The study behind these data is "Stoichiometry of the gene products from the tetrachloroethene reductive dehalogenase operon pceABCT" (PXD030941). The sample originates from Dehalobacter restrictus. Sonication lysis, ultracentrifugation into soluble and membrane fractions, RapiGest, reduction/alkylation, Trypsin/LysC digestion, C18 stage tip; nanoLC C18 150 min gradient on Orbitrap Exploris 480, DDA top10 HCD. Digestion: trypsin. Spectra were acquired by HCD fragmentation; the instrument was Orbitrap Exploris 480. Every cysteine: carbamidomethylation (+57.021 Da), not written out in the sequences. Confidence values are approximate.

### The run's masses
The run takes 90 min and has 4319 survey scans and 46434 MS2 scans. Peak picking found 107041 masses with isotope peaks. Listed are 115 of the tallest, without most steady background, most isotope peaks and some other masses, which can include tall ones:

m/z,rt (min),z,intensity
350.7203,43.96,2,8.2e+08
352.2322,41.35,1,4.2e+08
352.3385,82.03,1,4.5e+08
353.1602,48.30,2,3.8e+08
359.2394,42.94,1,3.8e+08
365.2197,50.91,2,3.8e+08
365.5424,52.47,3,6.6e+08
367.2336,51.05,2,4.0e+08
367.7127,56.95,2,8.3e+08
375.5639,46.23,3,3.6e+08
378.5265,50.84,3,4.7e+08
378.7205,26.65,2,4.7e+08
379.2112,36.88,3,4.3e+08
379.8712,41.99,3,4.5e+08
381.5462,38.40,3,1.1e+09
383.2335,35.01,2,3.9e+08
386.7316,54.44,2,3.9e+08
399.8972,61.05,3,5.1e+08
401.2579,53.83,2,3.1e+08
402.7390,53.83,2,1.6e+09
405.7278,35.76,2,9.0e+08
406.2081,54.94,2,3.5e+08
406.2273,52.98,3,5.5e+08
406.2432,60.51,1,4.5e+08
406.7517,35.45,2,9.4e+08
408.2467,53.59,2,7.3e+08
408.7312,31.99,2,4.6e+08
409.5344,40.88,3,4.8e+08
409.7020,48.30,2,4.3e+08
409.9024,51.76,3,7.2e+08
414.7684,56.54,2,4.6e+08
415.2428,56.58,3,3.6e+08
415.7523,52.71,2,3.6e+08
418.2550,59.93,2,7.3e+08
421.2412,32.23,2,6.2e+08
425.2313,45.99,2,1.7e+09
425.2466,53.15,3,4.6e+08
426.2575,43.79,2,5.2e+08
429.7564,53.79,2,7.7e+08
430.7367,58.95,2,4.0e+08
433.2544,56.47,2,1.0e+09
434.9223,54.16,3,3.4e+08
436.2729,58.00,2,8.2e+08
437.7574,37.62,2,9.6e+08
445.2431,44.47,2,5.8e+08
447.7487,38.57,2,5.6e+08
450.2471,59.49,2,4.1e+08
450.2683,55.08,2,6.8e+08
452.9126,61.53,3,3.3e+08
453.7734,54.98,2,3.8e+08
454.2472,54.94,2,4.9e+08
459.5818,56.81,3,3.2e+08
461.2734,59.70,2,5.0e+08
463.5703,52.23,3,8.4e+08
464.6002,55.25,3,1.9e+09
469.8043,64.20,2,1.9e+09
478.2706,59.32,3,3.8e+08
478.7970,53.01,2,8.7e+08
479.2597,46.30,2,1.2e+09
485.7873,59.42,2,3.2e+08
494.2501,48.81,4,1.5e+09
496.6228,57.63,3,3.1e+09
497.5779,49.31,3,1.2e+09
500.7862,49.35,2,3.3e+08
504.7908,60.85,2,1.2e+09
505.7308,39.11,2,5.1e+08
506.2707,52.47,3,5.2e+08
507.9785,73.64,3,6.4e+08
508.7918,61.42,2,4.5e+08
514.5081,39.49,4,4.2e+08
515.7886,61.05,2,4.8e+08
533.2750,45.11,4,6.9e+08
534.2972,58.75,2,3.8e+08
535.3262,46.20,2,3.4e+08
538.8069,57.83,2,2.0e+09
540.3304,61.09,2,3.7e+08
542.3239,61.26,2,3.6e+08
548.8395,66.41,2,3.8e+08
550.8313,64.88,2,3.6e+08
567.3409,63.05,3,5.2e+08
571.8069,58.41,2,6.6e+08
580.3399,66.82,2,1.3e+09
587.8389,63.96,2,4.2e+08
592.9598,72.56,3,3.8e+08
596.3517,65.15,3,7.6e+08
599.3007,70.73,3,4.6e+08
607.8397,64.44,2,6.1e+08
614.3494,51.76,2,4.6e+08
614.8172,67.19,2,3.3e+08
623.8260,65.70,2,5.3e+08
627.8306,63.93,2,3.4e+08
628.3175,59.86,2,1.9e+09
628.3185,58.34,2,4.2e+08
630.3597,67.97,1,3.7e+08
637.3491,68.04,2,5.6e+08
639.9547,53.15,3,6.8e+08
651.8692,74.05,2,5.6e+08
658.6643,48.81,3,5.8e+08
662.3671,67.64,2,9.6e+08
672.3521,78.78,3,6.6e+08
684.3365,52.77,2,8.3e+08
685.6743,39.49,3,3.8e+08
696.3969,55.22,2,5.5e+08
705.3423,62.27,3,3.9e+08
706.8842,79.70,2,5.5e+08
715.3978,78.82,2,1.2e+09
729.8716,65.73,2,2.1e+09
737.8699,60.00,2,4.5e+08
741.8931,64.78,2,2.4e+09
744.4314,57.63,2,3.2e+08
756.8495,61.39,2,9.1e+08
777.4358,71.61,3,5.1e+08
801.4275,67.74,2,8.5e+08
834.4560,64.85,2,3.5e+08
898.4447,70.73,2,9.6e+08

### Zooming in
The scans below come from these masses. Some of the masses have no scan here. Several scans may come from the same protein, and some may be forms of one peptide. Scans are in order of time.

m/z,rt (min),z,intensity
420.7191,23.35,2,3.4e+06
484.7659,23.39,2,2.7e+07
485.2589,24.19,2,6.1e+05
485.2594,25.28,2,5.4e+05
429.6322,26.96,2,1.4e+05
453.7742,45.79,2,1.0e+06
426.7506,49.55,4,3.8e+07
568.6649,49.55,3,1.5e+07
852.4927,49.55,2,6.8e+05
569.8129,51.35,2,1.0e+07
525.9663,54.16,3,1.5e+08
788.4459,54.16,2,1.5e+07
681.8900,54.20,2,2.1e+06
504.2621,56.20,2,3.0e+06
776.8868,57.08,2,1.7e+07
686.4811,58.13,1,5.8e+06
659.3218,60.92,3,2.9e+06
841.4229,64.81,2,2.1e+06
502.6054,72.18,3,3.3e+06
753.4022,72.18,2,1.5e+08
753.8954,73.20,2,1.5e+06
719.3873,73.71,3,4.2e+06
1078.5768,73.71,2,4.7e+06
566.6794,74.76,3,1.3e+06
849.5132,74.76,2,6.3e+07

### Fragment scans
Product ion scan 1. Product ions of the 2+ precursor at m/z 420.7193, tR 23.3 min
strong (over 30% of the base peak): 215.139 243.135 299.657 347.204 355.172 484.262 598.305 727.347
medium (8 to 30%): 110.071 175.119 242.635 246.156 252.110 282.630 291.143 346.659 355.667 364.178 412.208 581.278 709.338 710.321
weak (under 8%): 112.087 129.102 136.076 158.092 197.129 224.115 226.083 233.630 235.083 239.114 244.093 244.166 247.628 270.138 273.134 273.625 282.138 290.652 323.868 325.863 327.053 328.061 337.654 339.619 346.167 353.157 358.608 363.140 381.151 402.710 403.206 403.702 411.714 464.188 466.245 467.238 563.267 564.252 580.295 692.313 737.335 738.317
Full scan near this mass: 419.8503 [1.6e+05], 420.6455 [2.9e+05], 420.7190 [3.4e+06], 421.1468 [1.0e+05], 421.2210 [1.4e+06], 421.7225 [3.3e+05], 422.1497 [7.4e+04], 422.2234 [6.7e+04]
Peak annotations: 598.305 [y5]; 727.347 [y6]; 215.139 [a2]; 355.172 [y6-H2O(2+)]; 484.262 [y4]; 347.204 [y3]; 243.135 [b2]; 299.657 [y5(2+)]; 364.178 [y6(2+)]; 355.667 [y6-NH3(2+)]; 242.635 [y4(2+)]; 175.119 [y1]; 710.321 [y6-NH3]; 110.071 [imm. H]; 581.278 [y5-NH3]; 291.143 [y5-NH3(2+)]; 246.156 [y2]; 252.110 [NH internal]; 709.338 [y6-H2O]; 412.208 [precursor-NH3(2+)]; 233.630 [y4-H2O(2+)]; 580.295 [y5-H2O]; 290.652 [y5-H2O(2+)]; 411.714 [precursor-H2O(2+)]; 244.093 [EN internal]; 381.151 [ENH internal]; 353.157 [NHT internal]; 226.083 [EN-H2O internal]; 467.238 [y4-NH3]; 158.092 [y1-NH3]; 363.140 [ENH-H2O internal]; 112.087 [imm. R-NH3]; 239.114 [HT internal]; 224.115 [NH-CO internal]
First choice: IENHTAR 0.99

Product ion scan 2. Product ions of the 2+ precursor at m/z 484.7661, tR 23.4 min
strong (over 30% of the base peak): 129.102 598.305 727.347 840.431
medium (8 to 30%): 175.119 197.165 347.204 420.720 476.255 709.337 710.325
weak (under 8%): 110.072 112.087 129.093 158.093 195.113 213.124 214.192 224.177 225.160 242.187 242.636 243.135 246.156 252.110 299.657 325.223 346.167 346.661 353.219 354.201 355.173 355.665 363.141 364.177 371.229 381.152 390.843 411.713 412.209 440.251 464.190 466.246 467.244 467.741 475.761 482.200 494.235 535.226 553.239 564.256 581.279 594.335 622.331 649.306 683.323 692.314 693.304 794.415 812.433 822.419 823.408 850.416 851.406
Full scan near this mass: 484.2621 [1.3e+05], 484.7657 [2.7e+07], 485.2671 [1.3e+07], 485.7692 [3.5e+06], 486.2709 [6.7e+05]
Against scan 1, this peptide measures about 128.09 Da heavier. Shared peaks include that scan's y1, y2, y3, y4(2+), y5, y5(2+), y6 and y6(2+). Shifted by that mass: scan 1's b2 to 371.229 (b3 here).
Peak annotations: 727.347 [y6]; 840.431 [y7]; 598.305 [y5]; 476.255 [precursor-NH3(2+)]; 175.119 [y1]; 420.720 [y7(2+)]; 347.204 [y3]; 709.337 [y6-H2O]; 710.325 [y6-NH3]; 355.173 [y6-H2O(2+)]; 364.177 [y6(2+)]; 214.192 [a2]; 246.156 [y2]; 242.187 [b2]; 581.279 [y5-NH3]; 823.408 [y7-NH3]; 224.177 [b2-H2O]; 355.665 [y6-NH3(2+)]; 299.657 [y5(2+)]; 225.160 [b2-NH3]; 475.761 [precursor-H2O(2+)]; 371.229 [b3]; 353.219 [b3-H2O]; 482.200 [ENHT internal]; 110.072 [imm. H]; 822.419 [y7-H2O]; 252.110 [NH internal]; 412.209 [y7-NH3(2+)]; 243.135 [IE internal]; 354.201 [b3-NH3]; 411.713 [y7-H2O(2+)]; 158.093 [y1-NH3]; 622.331 [b5]; 594.335 [a5]; 794.415 [b7]; 381.152 [ENH internal]; 494.235 [IENH internal]; 112.087 [imm. R-NH3]; 242.636 [y4(2+)]; 363.141 [ENH-H2O internal]
First choice: KIENHTAR 0.99

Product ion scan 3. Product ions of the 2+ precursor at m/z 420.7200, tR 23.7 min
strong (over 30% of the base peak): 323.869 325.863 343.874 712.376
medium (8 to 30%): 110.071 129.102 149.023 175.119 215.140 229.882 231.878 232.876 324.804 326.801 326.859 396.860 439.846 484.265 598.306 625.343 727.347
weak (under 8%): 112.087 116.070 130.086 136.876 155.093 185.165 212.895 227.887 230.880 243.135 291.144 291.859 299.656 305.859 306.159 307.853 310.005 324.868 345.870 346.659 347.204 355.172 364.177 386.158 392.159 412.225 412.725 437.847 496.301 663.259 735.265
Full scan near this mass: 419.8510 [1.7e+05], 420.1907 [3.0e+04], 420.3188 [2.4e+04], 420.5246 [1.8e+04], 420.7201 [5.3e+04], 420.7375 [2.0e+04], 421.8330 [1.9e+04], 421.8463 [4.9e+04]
The same precursor as scan 1 and at about the same time. Shared peaks include scan 1's b2, y1, y3, y4, y5, y5(2+), y6 and y6(2+).
Peak annotations: 110.071 [imm. H]; 175.119 [y1]; 598.306 [y5]; 727.347 [y6]; 215.140 [a2]; 484.265 [y4]; 243.135 [b2]; 364.177 [y6(2+)]; 299.656 [y5(2+)]; 347.204 [y3]; 355.172 [y6-H2O(2+)]; 112.087 [imm. R-NH3]; 291.144 [y5-NH3(2+)]
First choice: IENHTAR 0.98

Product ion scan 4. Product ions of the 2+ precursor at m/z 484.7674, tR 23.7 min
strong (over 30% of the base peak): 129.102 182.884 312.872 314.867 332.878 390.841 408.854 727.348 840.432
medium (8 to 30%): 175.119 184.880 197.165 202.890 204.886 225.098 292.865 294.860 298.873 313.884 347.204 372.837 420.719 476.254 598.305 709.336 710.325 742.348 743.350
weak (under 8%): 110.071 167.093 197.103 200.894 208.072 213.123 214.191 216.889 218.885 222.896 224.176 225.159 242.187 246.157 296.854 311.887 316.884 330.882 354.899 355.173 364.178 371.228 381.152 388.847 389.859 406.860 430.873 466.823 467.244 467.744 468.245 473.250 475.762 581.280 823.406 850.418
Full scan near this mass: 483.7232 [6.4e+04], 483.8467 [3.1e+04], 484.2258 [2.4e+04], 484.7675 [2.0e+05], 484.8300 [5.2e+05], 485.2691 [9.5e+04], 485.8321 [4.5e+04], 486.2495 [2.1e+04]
Same precursor as scan 2 and at about the same time. Recurring here: scan 2's y1, y2, y3, y5, y6, y6(2+), y7 and y7(2+).
Peak annotations: 727.348 [y6]; 840.432 [y7]; 598.305 [y5]; 476.254 [precursor-NH3(2+)]; 175.119 [y1]; 347.204 [y3]; 710.325 [y6-NH3]; 709.336 [y6-H2O]; 420.719 [y7(2+)]; 110.071 [imm. H]; 364.178 [y6(2+)]; 355.173 [y6-H2O(2+)]; 246.157 [y2]; 468.245 [b4-NH3]; 214.191 [a2]; 242.187 [b2]; 823.406 [y7-NH3]; 224.176 [b2-H2O]; 475.762 [precursor-H2O(2+)]; 225.159 [b2-NH3]; 371.228 [b3]; 581.280 [y5-NH3]; 381.152 [ENH internal]
First choice: KIENHTAR 0.99

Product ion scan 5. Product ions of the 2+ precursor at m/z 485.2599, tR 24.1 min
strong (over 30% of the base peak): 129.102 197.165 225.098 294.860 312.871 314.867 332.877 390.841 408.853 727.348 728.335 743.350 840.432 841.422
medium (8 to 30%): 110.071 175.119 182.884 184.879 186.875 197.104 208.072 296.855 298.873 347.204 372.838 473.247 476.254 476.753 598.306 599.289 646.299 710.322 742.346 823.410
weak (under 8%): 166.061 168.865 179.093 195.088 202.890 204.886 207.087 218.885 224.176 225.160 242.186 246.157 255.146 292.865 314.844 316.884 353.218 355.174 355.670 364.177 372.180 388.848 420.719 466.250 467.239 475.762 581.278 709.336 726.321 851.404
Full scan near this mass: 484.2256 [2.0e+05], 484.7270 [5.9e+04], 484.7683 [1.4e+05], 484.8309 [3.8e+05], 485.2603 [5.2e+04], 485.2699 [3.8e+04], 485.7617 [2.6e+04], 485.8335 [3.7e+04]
Peak annotations: 727.348 [y6]; 840.432 [y7]; 175.119 [y1]; 598.306 [y5]; 710.322 [y6-NH3]; 476.753 [precursor-NH3(2+) M+1]; 476.254 [precursor-NH3(2+)]; 347.204 [y3]; 110.071 [imm. H]; 823.410 [y7-NH3]; 709.336 [y6-H2O]; 224.176 [b2-H2O]; 420.719 [y7(2+)]; 475.762 [precursor-H2O(2+)]; 467.239 [y4-NH3]; 242.186 [b2]; 246.157 [y2]; 225.160 [b2-NH3]; 353.218 [b3-H2O]; 364.177 [y6(2+)]; 355.174 [y6-H2O(2+)]; 581.278 [y5-NH3]; 466.250 [y4-H2O]
First choice: KIENHTAR as its M+1 isotope 0.70; else KIEN[Deamidated]HTAR 0.20
A deamidated peptide is hard to tell from a heavier isotope of the unmodified one.

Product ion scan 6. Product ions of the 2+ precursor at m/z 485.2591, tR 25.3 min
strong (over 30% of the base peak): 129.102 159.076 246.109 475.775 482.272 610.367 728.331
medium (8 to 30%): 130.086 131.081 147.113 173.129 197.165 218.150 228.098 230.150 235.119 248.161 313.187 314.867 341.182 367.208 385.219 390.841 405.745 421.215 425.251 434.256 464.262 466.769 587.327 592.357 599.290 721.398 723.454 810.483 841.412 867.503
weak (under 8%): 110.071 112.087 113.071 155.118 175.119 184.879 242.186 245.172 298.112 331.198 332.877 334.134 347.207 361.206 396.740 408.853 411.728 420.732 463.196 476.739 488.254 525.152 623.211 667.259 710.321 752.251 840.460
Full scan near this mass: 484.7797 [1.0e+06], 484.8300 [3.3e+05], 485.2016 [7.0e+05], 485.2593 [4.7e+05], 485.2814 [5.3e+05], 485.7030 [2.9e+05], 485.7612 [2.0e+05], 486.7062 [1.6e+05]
Against scan 4, this peptide measures about 0.98 Da heavier. Shared peaks include scan 4's b2, y1 and y3. Moved by the same mass, divided by the ion's charge: that scan's y5 to 599.290, y6 to 728.331, y7 to 841.412, y7(2+) to 421.215.
Peak annotations: 728.331 [y6]; 235.119 [b4-NH3(2+)]; 841.412 [y7]; 599.290 [y5]; 421.215 [y7(2+)]; 175.119 [y1]; 110.071 [imm. H]; 112.087 [imm. R-NH3]; 347.207 [y3]; 242.186 [b2]; 710.321 [y6-H2O]
First choice: KIEN[Deamidated]HTAR 0.98

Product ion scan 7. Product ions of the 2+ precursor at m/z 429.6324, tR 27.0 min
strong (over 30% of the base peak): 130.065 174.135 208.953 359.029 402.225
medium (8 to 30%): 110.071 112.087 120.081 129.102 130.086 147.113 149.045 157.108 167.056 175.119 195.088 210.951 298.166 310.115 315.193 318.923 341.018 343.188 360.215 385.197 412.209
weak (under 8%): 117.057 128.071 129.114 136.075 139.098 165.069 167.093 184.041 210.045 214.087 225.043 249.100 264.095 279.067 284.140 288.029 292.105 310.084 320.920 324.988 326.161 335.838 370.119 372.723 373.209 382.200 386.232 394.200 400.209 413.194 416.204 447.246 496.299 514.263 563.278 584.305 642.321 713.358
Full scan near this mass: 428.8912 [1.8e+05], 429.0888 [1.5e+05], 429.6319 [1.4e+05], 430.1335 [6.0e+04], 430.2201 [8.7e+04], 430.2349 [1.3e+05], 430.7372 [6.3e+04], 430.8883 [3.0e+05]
Peak annotations: no assignments
First choice: not identified

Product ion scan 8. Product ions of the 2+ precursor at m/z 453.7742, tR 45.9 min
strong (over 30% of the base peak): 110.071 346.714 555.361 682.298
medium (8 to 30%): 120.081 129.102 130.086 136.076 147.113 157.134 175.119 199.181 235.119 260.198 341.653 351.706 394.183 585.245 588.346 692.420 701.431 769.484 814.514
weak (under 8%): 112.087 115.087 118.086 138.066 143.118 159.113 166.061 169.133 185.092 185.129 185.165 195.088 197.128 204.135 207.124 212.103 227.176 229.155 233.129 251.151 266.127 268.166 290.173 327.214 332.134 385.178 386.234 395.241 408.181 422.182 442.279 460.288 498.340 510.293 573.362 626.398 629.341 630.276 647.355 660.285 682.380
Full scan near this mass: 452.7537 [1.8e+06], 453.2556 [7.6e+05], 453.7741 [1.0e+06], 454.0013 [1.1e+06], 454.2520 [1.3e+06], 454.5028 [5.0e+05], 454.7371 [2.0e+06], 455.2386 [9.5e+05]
Peak annotations: 110.071 [imm. H]; 129.102 [y1-H2O]; 147.113 [y1]; 235.119 [b2]; 130.086 [y1-NH3]; 260.198 [y2]; 769.484 [y7]; 629.341 [b6-H2O]; 573.362 [y5]; 647.355 [b6]; 510.293 [PVALE internal]; 207.124 [a2]; 268.166 [PVA internal]
First choice: HPVALELK 0.70; else none of these 0.30

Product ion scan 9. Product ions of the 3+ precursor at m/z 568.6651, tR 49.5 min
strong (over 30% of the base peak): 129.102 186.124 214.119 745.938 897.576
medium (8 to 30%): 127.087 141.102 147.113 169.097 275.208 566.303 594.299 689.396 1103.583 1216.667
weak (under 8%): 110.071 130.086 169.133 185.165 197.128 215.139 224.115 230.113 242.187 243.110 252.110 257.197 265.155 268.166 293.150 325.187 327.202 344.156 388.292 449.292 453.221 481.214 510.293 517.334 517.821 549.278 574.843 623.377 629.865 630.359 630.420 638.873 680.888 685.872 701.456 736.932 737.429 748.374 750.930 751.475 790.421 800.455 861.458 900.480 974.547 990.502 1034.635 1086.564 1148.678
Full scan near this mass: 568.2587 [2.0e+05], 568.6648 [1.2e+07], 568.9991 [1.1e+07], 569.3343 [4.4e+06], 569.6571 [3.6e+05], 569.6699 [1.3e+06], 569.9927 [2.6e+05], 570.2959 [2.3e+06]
Peak annotations: 186.124 [a2]; 129.102 [y1-H2O]; 897.576 [y8]; 745.938 [y13(2+)]; 214.119 [b2]; 689.396 [y12(2+)]; 275.208 [y2]; 147.113 [y1]; 388.292 [y3]; 110.071 [imm. H]; 630.359 [y11-NH3(2+)]; 242.187 [LK internal]; 737.429 [y13-NH3(2+)]; 510.293 [PVALE internal]; 481.214 [TQNH internal]; 1034.635 [y9]; 130.086 [y1-NH3]; 701.456 [y6]; 623.377 [PVALEL internal]; 1148.678 [y10]; 574.843 [y10(2+)]; 680.888 [y12-NH3(2+)]; 736.932 [y13-H2O(2+)]; 268.166 [PVA internal]; 230.113 [TQ internal]; 327.202 [b3]; 252.110 [NH internal]; 517.334 [y4]; 197.128 [PV internal]; 215.139 [IT internal]; 629.865 [y11-H2O(2+)]; 638.873 [y11(2+)]; 243.110 [QN internal]; 449.292 [y8(2+)]; 517.821 [y9(2+)]; 224.115 [NH-CO internal]; 630.420 [y5]; 257.197 [y2-H2O]; 344.156 [TQN internal]; 169.133 [PV-CO internal]
First choice: NVITQNHPVALELKK 0.99

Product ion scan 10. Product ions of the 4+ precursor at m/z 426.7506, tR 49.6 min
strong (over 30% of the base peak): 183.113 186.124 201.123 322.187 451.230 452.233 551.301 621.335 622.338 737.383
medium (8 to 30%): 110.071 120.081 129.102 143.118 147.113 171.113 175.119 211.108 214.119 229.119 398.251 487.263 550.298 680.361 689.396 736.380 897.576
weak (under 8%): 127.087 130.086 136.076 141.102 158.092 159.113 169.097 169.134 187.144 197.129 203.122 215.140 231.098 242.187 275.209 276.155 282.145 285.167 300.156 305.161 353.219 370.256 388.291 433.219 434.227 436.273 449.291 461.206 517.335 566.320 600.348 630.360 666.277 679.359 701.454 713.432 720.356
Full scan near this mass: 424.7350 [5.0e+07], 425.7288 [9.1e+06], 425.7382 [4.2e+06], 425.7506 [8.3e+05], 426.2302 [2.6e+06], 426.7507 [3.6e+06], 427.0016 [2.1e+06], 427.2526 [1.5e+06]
Same neutral mass as scan 9, in a different charge state and at about the same time. Recurring here: that scan's y1, y2, y3, y4, y6, y8, y8(2+) and y12(2+).
Peak annotations: 186.124 [a2]; 129.102 [y1-H2O]; 689.396 [y12(2+)]; 897.576 [y8]; 147.113 [y1]; 110.071 [imm. H]; 214.119 [b2]; 130.086 [y1-NH3]; 630.360 [y11-NH3(2+)]; 701.454 [y6]; 449.291 [y8(2+)]; 275.209 [y2]; 388.291 [y3]; 517.335 [y4]
First choice: NVITQNHPVALELKK 0.90

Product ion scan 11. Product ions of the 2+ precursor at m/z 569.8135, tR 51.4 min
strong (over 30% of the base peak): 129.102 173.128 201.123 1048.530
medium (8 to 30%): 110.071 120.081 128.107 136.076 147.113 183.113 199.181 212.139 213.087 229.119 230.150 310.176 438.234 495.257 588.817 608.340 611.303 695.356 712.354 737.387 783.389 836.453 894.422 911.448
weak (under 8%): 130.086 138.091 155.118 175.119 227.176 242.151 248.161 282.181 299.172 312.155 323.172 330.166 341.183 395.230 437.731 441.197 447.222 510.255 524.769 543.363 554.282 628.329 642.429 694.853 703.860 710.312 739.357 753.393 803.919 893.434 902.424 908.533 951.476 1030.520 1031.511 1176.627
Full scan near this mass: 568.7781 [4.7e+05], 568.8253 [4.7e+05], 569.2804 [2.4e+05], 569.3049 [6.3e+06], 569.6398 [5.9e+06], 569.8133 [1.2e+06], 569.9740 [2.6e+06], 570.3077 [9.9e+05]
Peak annotations: 129.102 [y1-H2O]; 230.150 [y2-H2O]; 199.181 [a2]; 147.113 [y1]; 783.389 [y7]; 120.081 [imm. F]; 894.422 [y8-NH3]; 911.448 [y8]; 712.354 [y6]; 611.303 [y5]; 130.086 [y1-NH3]; 227.176 [b2]; 447.222 [y8-H2O(2+)]; 510.255 [y4]; 395.230 [y3]; 893.434 [y8-H2O]; 248.161 [y2]
First choice: ILQATTDFTK as its M+1 isotope 0.99

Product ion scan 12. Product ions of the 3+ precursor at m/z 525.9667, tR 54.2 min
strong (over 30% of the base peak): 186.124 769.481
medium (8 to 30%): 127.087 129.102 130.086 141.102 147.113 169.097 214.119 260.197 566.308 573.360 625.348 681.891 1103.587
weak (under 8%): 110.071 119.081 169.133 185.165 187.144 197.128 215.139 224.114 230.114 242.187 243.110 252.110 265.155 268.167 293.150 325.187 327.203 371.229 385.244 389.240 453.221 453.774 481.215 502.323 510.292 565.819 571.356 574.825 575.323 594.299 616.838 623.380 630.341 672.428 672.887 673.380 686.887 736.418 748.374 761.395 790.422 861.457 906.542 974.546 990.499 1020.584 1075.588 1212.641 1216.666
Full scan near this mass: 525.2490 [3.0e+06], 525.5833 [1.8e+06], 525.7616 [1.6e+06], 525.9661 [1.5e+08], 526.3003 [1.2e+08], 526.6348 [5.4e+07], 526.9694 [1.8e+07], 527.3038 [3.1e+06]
Compared with scan 10, the neutral mass is about 128.10 Da lighter. Recurring here: scan 10's b2 and y1. Shifted by that mass, divided by the ion's charge: that scan's y3 to 260.197 (y2 here), y4 to 389.240 (y3 here), y6 to 573.360 (y5 here), y8 to 769.481 (y7 here), y8(2+) to 385.244 (y7(2+) here).
Peak annotations: 186.124 [a2]; 769.481 [y7]; 625.348 [y11(2+)]; 214.119 [b2]; 260.197 [y2]; 147.113 [y1]; 681.891 [y12(2+)]; 566.308 [y10-NH3(2+)]; 129.102 [y1-H2O]; 573.360 [y5]; 130.086 [y1-NH3]; 906.542 [y8]; 1020.584 [y9]; 673.380 [y12-NH3(2+)]; 510.292 [PVALE internal]; 110.071 [imm. H]; 230.114 [TQ internal]; 481.215 [TQNH internal]; 268.167 [PVA internal]; 565.819 [y10-H2O(2+)]; 371.229 [y3-H2O]; 672.887 [y12-H2O(2+)]; 623.380 [PVALEL internal]; 187.144 [IT-CO internal]; 389.240 [y3]; 616.838 [y11-NH3(2+)]; 252.110 [NH internal]; 502.323 [y4]; 672.428 [y6]; 453.774 [y8(2+)]; 327.203 [b3]; 215.139 [IT internal]; 575.323 [y10(2+) M+1]; 574.825 [y10(2+)]; 169.133 [PV-CO internal]; 385.244 [y7(2+)]; 243.110 [QN internal]; 224.114 [NH-CO internal]; 197.128 [PV internal]; 242.187 [y2-H2O]
First choice: NVITQNHPVALELK 0.99

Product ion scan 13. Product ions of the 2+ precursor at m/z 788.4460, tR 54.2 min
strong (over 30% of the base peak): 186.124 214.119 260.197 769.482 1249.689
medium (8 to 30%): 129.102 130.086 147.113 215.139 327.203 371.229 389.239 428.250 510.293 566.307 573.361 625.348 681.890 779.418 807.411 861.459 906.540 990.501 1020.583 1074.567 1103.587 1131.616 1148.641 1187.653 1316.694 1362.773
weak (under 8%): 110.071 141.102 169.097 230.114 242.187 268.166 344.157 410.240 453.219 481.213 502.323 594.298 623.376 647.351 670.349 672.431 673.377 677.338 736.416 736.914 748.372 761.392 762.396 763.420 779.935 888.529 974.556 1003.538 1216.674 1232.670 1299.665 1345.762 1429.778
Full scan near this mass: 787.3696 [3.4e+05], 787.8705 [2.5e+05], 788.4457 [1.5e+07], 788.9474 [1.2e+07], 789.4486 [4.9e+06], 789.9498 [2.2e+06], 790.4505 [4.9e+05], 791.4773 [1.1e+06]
Same neutral mass as scan 12, in a different charge state and at about the same time. Recurring here: scan 12's y4, y5, y6, y7, y8, y9, y11(2+) and y12(2+).
Peak annotations: 186.124 [a2]; 214.119 [b2]; 769.482 [y7]; 1249.689 [y11]; 260.197 [y2]; 147.113 [y1]; 327.203 [b3]; 1020.583 [y9]; 681.890 [y12(2+)]; 1362.773 [y12]; 625.348 [y11(2+)]; 129.102 [y1-H2O]; 906.540 [y8]; 1316.694 [b12]; 807.411 [b7]; 130.086 [y1-NH3]; 573.361 [y5]; 510.293 [PVALE internal]; 389.239 [y3]; 1131.616 [y10-NH3]; 1148.641 [y10]; 566.307 [y10-NH3(2+)]; 215.139 [IT internal]; 371.229 [y3-H2O]; 1187.653 [b11]; 428.250 [b4]; 1074.567 [b10]; 779.418 [a7]; 502.323 [y4]; 1003.538 [b9]; 779.935 [precursor-NH3(2+)]; 481.213 [TQNH internal]; 888.529 [y8-H2O]; 623.376 [PVALEL internal]; 673.377 [y12-NH3(2+)]; 410.240 [b4-H2O]; 1299.665 [b12-NH3]; 1232.670 [y11-NH3]; 1429.778 [b13]; 670.349 [b6]; 230.114 [TQ internal]; 242.187 [y2-H2O]; 268.166 [PVA internal]; 344.157 [TQN internal]; 110.071 [imm. H]; 672.431 [y6]
First choice: NVITQNHPVALELK 0.99

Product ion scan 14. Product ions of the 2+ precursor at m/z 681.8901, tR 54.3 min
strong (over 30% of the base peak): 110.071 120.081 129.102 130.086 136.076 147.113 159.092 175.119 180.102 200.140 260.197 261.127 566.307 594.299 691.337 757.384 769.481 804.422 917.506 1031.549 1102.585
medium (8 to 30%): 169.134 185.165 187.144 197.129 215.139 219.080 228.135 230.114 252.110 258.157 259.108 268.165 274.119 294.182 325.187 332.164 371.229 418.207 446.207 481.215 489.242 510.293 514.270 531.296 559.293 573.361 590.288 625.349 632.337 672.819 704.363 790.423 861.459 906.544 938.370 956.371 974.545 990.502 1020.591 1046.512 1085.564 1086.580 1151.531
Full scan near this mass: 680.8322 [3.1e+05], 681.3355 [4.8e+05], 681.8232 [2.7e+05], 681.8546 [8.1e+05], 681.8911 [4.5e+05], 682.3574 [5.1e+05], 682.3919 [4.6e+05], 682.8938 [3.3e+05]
Against scan 13, the neutral mass is about 213.11 Da lighter. Recurring here: scan 13's y1, y2, y5, y7, y8, y9 and y11(2+). Moved by the same mass: that scan's b4 to 215.139 (b2 here), b7 to 594.299 (b5 here), b9 to 790.423 (b7 here), b10 to 861.459 (b8 here), b11 to 974.545 (b9 here).
Peak annotations: 769.481 [y7]; 147.113 [y1]; 129.102 [y1-H2O]; 260.197 [y2]; 110.071 [imm. H]; 566.307 [y10-NH3(2+)]; 130.086 [y1-NH3]; 594.299 [b5]; 625.349 [y11(2+)]; 861.459 [b8]; 197.129 [b2-H2O]; 215.139 [b2]; 974.545 [b9]; 510.293 [PVALE internal]; 187.144 [a2]; 1020.591 [y9]; 906.544 [y8]; 268.165 [PVA internal]; 371.229 [y3-H2O]; 573.361 [y5]; 1085.564 [b10-H2O]; 481.215 [TQNH internal]; 790.423 [b7]; 325.187 [b3-H2O]
First choice: ITQNHPVALELK 0.99

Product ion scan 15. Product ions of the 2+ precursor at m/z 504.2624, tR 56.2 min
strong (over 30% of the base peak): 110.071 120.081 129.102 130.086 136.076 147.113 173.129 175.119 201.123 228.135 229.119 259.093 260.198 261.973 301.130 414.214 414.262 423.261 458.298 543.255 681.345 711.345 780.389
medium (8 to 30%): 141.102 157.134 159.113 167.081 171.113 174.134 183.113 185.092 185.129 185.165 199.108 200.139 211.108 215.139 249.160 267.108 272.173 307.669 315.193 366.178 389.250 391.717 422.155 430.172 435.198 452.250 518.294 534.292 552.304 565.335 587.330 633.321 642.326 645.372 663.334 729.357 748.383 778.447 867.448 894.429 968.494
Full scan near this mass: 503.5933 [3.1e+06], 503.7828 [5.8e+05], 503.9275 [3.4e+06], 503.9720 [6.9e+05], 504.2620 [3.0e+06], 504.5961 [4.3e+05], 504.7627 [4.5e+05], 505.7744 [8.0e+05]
Peak annotations: no assignments
First choice: unknown

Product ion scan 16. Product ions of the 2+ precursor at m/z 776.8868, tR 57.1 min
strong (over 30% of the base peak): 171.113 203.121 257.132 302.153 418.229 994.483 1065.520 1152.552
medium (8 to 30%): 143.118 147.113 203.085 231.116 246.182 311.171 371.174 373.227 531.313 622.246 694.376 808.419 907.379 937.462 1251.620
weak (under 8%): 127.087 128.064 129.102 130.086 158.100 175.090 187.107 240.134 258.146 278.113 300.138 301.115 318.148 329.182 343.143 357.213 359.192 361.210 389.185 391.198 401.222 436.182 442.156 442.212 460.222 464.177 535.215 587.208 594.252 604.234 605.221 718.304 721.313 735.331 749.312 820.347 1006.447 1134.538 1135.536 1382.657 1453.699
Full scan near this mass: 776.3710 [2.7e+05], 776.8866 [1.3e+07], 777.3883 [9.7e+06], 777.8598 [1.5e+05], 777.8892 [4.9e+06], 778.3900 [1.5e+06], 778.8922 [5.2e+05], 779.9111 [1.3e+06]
Peak annotations: 1152.552 [y11]; 302.153 [b3]; 171.113 [b2]; 994.483 [y9]; 418.229 [y4]; 203.121 [MV-CO internal]; 1065.520 [y10]; 1251.620 [y12]; 531.313 [y5]; 246.182 [y2]; 143.118 [a2]; 808.419 [y7]; 203.085 [AM internal]; 373.227 [a4]; 694.376 [y6]; 147.113 [y1]; 231.116 [MV internal]; 937.462 [y8]; 175.090 [AM-CO internal]; 464.177 [GENY internal]; 240.134 [VSA-H2O internal]; 1135.536 [b11]; 389.185 [AMVS internal]; 129.102 [y1-H2O]; 318.148 [MVS internal]; 401.222 [b4]; 187.107 [VS internal]; 1382.657 [y13]; 1134.538 [y11-H2O]; 361.210 [y3]; 130.086 [y1-NH3]; 391.198 [NYI internal]; 301.115 [GEN internal]; 300.138 [MVS-H2O internal]; 278.113 [NY internal]; 258.146 [VSA internal]; 1453.699 [y14]
First choice: VAMVSAGENYIGDVK 0.99

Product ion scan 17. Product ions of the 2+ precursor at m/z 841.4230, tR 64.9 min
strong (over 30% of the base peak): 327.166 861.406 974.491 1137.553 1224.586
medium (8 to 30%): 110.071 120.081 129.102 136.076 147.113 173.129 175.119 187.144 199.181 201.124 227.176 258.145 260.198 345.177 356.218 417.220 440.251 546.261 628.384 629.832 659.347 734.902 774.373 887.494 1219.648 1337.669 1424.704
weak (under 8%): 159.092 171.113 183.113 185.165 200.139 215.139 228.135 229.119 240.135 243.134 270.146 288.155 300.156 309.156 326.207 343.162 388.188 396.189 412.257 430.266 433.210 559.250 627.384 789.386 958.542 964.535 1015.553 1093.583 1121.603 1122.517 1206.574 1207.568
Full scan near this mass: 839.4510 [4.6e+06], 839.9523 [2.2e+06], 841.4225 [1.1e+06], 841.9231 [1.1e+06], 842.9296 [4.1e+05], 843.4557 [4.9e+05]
Peak annotations: 1224.586 [y10]; 861.406 [y7]; 327.166 [b4-H2O]; 974.491 [y8]; 1137.553 [y9]; 659.347 [y5]; 345.177 [b4]; 175.119 [y1]; 201.124 [IS internal]; 1337.669 [y11]; 258.145 [b3]; 1424.704 [y12]; 774.373 [y6]; 136.076 [imm. Y]; 546.261 [y4]; 173.129 [IS-CO internal]; 417.220 [y3]; 440.251 [b5-H2O]; 215.139 [IE-CO internal]; 270.146 [SIS-H2O internal]; 243.134 [IE internal]; 183.113 [IS-H2O internal]; 171.113 [GI internal]; 288.155 [SIS internal]; 240.135 [b3-H2O]; 229.119 [DI internal]; 1207.568 [y10-NH3]; 1206.574 [y10-H2O]
First choice: SGISISYLSDIEQNR 0.99

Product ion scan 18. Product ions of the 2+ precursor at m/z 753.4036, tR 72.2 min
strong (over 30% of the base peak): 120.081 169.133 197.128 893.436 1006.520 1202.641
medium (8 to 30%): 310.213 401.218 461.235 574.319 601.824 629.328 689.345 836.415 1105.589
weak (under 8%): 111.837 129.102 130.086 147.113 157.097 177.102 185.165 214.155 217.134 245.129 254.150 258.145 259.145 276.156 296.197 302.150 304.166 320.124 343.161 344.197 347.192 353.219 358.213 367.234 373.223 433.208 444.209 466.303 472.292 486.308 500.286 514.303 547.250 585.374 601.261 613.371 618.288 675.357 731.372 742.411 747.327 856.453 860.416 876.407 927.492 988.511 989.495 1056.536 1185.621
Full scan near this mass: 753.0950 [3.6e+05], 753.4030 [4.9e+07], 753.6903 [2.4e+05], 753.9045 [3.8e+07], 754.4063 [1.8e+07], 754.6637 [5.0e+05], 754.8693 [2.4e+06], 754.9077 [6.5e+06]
Peak annotations: 120.081 [imm. F]; 1006.520 [y9]; 893.436 [y8]; 169.133 [PV-CO internal]; 197.128 [PV internal]; 1202.641 [y11]; 1105.589 [y10]; 601.824 [y11(2+)]; 461.235 [y4]; 574.319 [y5]; 310.213 [PVL internal]; 836.415 [y7]; 689.345 [y6]; 401.218 [b4]; 629.328 [PVLGFD internal]; 304.166 [b3]; 347.192 [y3]; 157.097 [b2]; 514.303 [PVLGF internal]; 147.113 [y1]; 433.208 [LGFD internal]; 367.234 [PVLG internal]; 302.150 [GFP internal]; 472.292 [a5]; 344.197 [FPV internal]; 129.102 [a2]; 373.223 [a4]; 320.124 [GFD internal]; 245.129 [FP internal]; 500.286 [b5]; 276.156 [y2]; 444.209 [y4-NH3]; 217.134 [FP-CO internal]; 258.145 [y2-H2O]; 675.357 [y12(2+)]; 989.495 [y9-NH3]; 130.086 [y1-NH3]; 1185.621 [y11-NH3]; 585.374 [a6]; 876.407 [y8-NH3]; 613.371 [b6]; 343.161 [DIN internal]; 988.511 [y9-H2O]
First choice: VGFPVLGFDINAEK 0.99

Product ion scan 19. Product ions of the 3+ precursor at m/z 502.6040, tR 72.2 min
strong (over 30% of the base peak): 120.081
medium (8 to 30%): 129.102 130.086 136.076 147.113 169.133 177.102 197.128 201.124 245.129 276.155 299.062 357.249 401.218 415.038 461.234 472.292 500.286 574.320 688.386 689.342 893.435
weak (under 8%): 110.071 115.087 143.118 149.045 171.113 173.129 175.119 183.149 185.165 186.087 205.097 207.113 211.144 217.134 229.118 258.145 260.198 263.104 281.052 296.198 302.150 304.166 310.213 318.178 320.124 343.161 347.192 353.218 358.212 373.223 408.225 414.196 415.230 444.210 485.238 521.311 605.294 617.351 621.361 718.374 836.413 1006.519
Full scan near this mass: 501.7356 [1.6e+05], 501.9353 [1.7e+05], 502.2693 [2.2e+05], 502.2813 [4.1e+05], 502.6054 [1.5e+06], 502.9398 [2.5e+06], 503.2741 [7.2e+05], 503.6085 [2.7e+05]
Same neutral mass as scan 18, at another charge and at about the same time. Shared peaks include scan 18's y2, y3, y4, y5, y6, y7, y8 and y9.
Peak annotations: 120.081 [imm. F]; 169.133 [PV-CO internal]; 689.342 [y6]; 129.102 [a2]; 893.435 [y8]; 177.102 [GF-CO internal]; 197.128 [PV internal]; 147.113 [y1]; 500.286 [b5]; 574.320 [y5]; 461.234 [y4]; 401.218 [b4]; 472.292 [a5]; 201.124 [DI-CO internal]; 130.086 [y1-NH3]; 276.155 [y2]; 245.129 [FP internal]; 347.192 [y3]; 258.145 [y2-H2O]; 217.134 [FP-CO internal]; 373.223 [a4]; 186.087 [NA internal]; 836.413 [y7]; 304.166 [b3]; 143.118 [LG-CO internal]; 229.118 [DI internal]; 302.150 [GFP internal]; 1006.519 [y9]; 320.124 [GFD internal]; 205.097 [GF internal]; 310.213 [PVL internal]; 171.113 [LG internal]; 444.210 [y4-NH3]; 343.161 [DIN internal]; 414.196 [DINA internal]; 263.104 [FD internal]; 318.178 [LGF internal]
First choice: VGFPVLGFDINAEK 0.99

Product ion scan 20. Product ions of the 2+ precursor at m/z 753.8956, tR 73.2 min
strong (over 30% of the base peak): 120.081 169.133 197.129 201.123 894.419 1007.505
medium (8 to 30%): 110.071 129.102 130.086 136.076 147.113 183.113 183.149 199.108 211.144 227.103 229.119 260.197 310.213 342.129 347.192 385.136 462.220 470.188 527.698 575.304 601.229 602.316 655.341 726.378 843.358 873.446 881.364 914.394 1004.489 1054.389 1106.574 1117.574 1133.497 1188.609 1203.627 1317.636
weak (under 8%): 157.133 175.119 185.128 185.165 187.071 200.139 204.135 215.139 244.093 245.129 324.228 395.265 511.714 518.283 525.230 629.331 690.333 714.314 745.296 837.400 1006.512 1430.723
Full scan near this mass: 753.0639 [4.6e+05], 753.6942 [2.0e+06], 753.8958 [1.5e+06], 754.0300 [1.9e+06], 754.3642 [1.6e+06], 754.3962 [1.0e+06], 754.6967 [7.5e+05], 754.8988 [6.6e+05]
Compared with scan 18, this peptide measures about 0.98 Da heavier. Shared peaks include that scan's y1 and y3. Moved by the same mass: scan 18's y4 to 462.220, y5 to 575.304, y6 to 690.333, y7 to 837.400, y8 to 894.419.
Peak annotations: 120.081 [imm. F]; 1007.505 [y9]; 894.419 [y8]; 129.102 [a2]; 462.220 [y4]; 147.113 [y1]; 1203.627 [y11]; 575.304 [y5]; 347.192 [y3]; 1106.574 [y10]; 130.086 [y1-NH3]; 310.213 [PVL internal]; 602.316 [y11(2+)]; 629.331 [PVLGFD internal]; 837.400 [y7]; 690.333 [y6]
First choice: VGFPVLGFDIN[Deamidated]AEK 0.99

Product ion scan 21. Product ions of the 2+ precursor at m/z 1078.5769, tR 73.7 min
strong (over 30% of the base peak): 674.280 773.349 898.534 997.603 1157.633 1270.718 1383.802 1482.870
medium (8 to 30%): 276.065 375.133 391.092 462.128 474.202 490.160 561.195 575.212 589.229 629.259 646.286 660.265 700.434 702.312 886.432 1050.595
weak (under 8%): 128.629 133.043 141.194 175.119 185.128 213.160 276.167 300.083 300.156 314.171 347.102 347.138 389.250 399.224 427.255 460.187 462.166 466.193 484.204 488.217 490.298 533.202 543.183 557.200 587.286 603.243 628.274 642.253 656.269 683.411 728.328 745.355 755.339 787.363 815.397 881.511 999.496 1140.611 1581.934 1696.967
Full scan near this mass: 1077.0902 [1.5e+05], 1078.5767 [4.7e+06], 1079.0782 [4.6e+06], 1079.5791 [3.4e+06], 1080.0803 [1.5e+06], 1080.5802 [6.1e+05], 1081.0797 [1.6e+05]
Peak annotations: 898.534 [y8]; 1270.718 [y11]; 1157.633 [y10]; 1383.802 [y12]; 1482.870 [y13]; 674.280 [b6]; 773.349 [b7]; 997.603 [y9]; 575.212 [b5]; 375.133 [CDV internal]; 391.092 [DCD internal]; 886.432 [b8]; 700.434 [y6]; 490.160 [DCDV internal]; 462.128 [ADCD internal]; 276.065 [DC internal]; 646.286 [a6]; 474.202 [CDVV internal]; 300.156 [b3]; 656.269 [b6-H2O]; 745.355 [a7]; 1581.934 [y14]; 557.200 [b5-H2O]; 881.511 [y8-NH3]; 276.167 [y2]; 490.298 [y4]; 175.119 [y1]; 755.339 [b7-H2O]; 1140.611 [y10-NH3]; 347.102 [ADC internal]; 314.171 [DVV internal]; 460.187 [b4]; 683.411 [y6-NH3]; 427.255 [DVVI internal]; 213.160 [VI internal]; 1696.967 [y15]; 389.250 [y3]; 133.043 [imm. C(cam)]; 185.128 [b2]
First choice: LADCDVVIICVPTPLTITR 0.99

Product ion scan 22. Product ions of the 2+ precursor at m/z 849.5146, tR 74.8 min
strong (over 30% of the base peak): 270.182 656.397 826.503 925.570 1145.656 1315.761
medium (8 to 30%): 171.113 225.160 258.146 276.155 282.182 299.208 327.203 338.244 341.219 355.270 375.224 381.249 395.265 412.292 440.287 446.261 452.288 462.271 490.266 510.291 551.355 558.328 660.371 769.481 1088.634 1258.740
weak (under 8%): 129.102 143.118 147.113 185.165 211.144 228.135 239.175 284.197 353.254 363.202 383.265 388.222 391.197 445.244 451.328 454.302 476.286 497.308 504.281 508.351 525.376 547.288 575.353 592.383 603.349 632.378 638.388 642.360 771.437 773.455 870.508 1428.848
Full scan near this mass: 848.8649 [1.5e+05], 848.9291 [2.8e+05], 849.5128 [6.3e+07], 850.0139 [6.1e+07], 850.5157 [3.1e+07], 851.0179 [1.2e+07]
Peak annotations: 656.397 [y6]; 270.182 [b3]; 1145.656 [y11]; 826.503 [y8]; 1315.761 [y13]; 925.570 [y9]; 440.287 [b5]; 327.203 [GVIG internal]; 412.292 [a5]; 171.113 [b2]; 1088.634 [y10]; 341.219 [IGLG internal]; 446.261 [y4]; 282.182 [PLA internal]; 355.270 [a4]; 375.224 [y3]; 381.249 [GLPL internal]; 1258.740 [y12]; 510.291 [PLAVE internal]; 395.265 [LPLA internal]; 276.155 [y2]; 769.481 [y7]; 258.146 [y2-H2O]; 284.197 [IGL internal]; 1428.848 [y14]; 129.102 [y1-H2O]; 391.197 [GLGY internal]; 773.455 [b8]; 228.135 [GLG internal]; 147.113 [y1]; 592.383 [b7-H2O]; 143.118 [a2]; 383.265 [b4]; 638.388 [y6-H2O]; 211.144 [LP internal]
First choice: IGVIGLGYVGLPLAVEK 0.99

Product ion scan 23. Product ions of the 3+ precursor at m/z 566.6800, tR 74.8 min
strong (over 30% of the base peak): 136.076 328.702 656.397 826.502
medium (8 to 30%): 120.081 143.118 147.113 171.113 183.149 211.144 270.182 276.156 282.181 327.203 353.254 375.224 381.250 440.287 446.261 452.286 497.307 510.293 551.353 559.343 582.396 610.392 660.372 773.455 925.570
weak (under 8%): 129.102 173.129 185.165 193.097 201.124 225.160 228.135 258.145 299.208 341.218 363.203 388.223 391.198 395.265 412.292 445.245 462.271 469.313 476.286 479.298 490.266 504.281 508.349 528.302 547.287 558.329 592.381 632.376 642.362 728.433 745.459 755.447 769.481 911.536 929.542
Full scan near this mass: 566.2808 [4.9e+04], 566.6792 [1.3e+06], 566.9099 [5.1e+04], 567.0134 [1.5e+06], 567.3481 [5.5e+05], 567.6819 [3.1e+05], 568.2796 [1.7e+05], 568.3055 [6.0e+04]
Same neutral mass as scan 22, in a different charge state and at about the same time. Shared peaks include that scan's y1, y2, y3, y4, y6, y7, y8 and y9.
Peak annotations: 656.397 [y6]; 136.076 [imm. Y]; 826.502 [y8]; 328.702 [y6(2+)]; 282.181 [PLA internal]; 446.261 [y4]; 381.250 [GLPL internal]; 375.224 [y3]; 211.144 [LP internal]; 773.455 [b8]; 171.113 [b2]; 270.182 [b3]; 143.118 [a2]; 559.343 [y5]; 440.287 [b5]; 510.293 [PLAVE internal]; 925.570 [y9]; 183.149 [LP-CO internal]; 276.156 [y2]; 147.113 [y1]; 610.392 [b7]; 327.203 [GVIG internal]; 582.396 [a7]; 769.481 [y7]; 129.102 [y1-H2O]; 592.381 [b7-H2O]; 395.265 [LPLA internal]; 412.292 [a5]; 228.135 [GLG internal]; 258.145 [y2-H2O]; 929.542 [b10]; 745.459 [a8]; 391.198 [GLGY internal]; 341.218 [IGLG internal]; 755.447 [b8-H2O]; 911.536 [b10-H2O]
First choice: IGVIGLGYVGLPLAVEK 0.98

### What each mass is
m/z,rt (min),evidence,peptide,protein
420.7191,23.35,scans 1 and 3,IENHTAR,Nucleotide sugar dehydrogenase (A0A857DMD6)
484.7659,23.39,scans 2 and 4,KIENHTAR,Nucleotide sugar dehydrogenase (A0A857DMD6)
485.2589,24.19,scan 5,KIENHTAR as its M+1 isotope (uncertain),Nucleotide sugar dehydrogenase (A0A857DMD6)
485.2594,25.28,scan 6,KIEN[Deamidated]HTAR,Nucleotide sugar dehydrogenase (A0A857DMD6)
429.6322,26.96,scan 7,not assigned,-
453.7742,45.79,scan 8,HPVALELK (uncertain),"Nucleotide sugar dehydrogenase (A0A857DMD6), if the peptide is right"
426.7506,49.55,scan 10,NVITQNHPVALELKK,Nucleotide sugar dehydrogenase (A0A857DMD6)
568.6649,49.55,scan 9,NVITQNHPVALELKK,Nucleotide sugar dehydrogenase (A0A857DMD6)
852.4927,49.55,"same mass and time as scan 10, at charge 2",NVITQNHPVALELKK,Nucleotide sugar dehydrogenase (A0A857DMD6)
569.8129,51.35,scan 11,ILQATTDFTK as its M+1 isotope,Nucleotide sugar dehydrogenase (A0A857DMD6)
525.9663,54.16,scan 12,NVITQNHPVALELK,Nucleotide sugar dehydrogenase (A0A857DMD6)
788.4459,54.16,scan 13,NVITQNHPVALELK,Nucleotide sugar dehydrogenase (A0A857DMD6)
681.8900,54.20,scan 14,ITQNHPVALELK,Nucleotide sugar dehydrogenase (A0A857DMD6)
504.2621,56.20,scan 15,not assigned,-
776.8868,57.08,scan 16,VAMVSAGENYIGDVK,Nucleotide sugar dehydrogenase (A0A857DMD6)
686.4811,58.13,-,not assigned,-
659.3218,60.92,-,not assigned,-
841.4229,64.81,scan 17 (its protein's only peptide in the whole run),SGISISYLSDIEQNR,Helix-turn-helix domain-containing protein (A0A857DFM1) (rests on one peptide)
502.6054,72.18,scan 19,VGFPVLGFDINAEK,Nucleotide sugar dehydrogenase (A0A857DMD6)
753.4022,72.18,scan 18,VGFPVLGFDINAEK,Nucleotide sugar dehydrogenase (A0A857DMD6)
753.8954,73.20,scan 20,VGFPVLGFDIN[Deamidated]AEK,Nucleotide sugar dehydrogenase (A0A857DMD6)
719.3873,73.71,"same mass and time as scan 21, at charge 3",LADCDVVIICVPTPLTITR,Nucleotide sugar dehydrogenase (A0A857DMD6)
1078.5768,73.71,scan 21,LADCDVVIICVPTPLTITR,Nucleotide sugar dehydrogenase (A0A857DMD6)
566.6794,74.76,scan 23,IGVIGLGYVGLPLAVEK,Nucleotide sugar dehydrogenase (A0A857DMD6)
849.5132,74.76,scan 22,IGVIGLGYVGLPLAVEK,Nucleotide sugar dehydrogenase (A0A857DMD6)

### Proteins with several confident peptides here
- Scans 1, 2, 3, 4, 5, 6, 9, 10, 11, 12, 13, 14, 16, 18, 19, 20, 21, 22 and 23: 10 peptides of Nucleotide sugar dehydrogenase (GQ588_13375, A0A857DMD6). These scans cover residues 6-45, 48-76 and 88-116 of its 451 residues. Scan 8 may belong here too.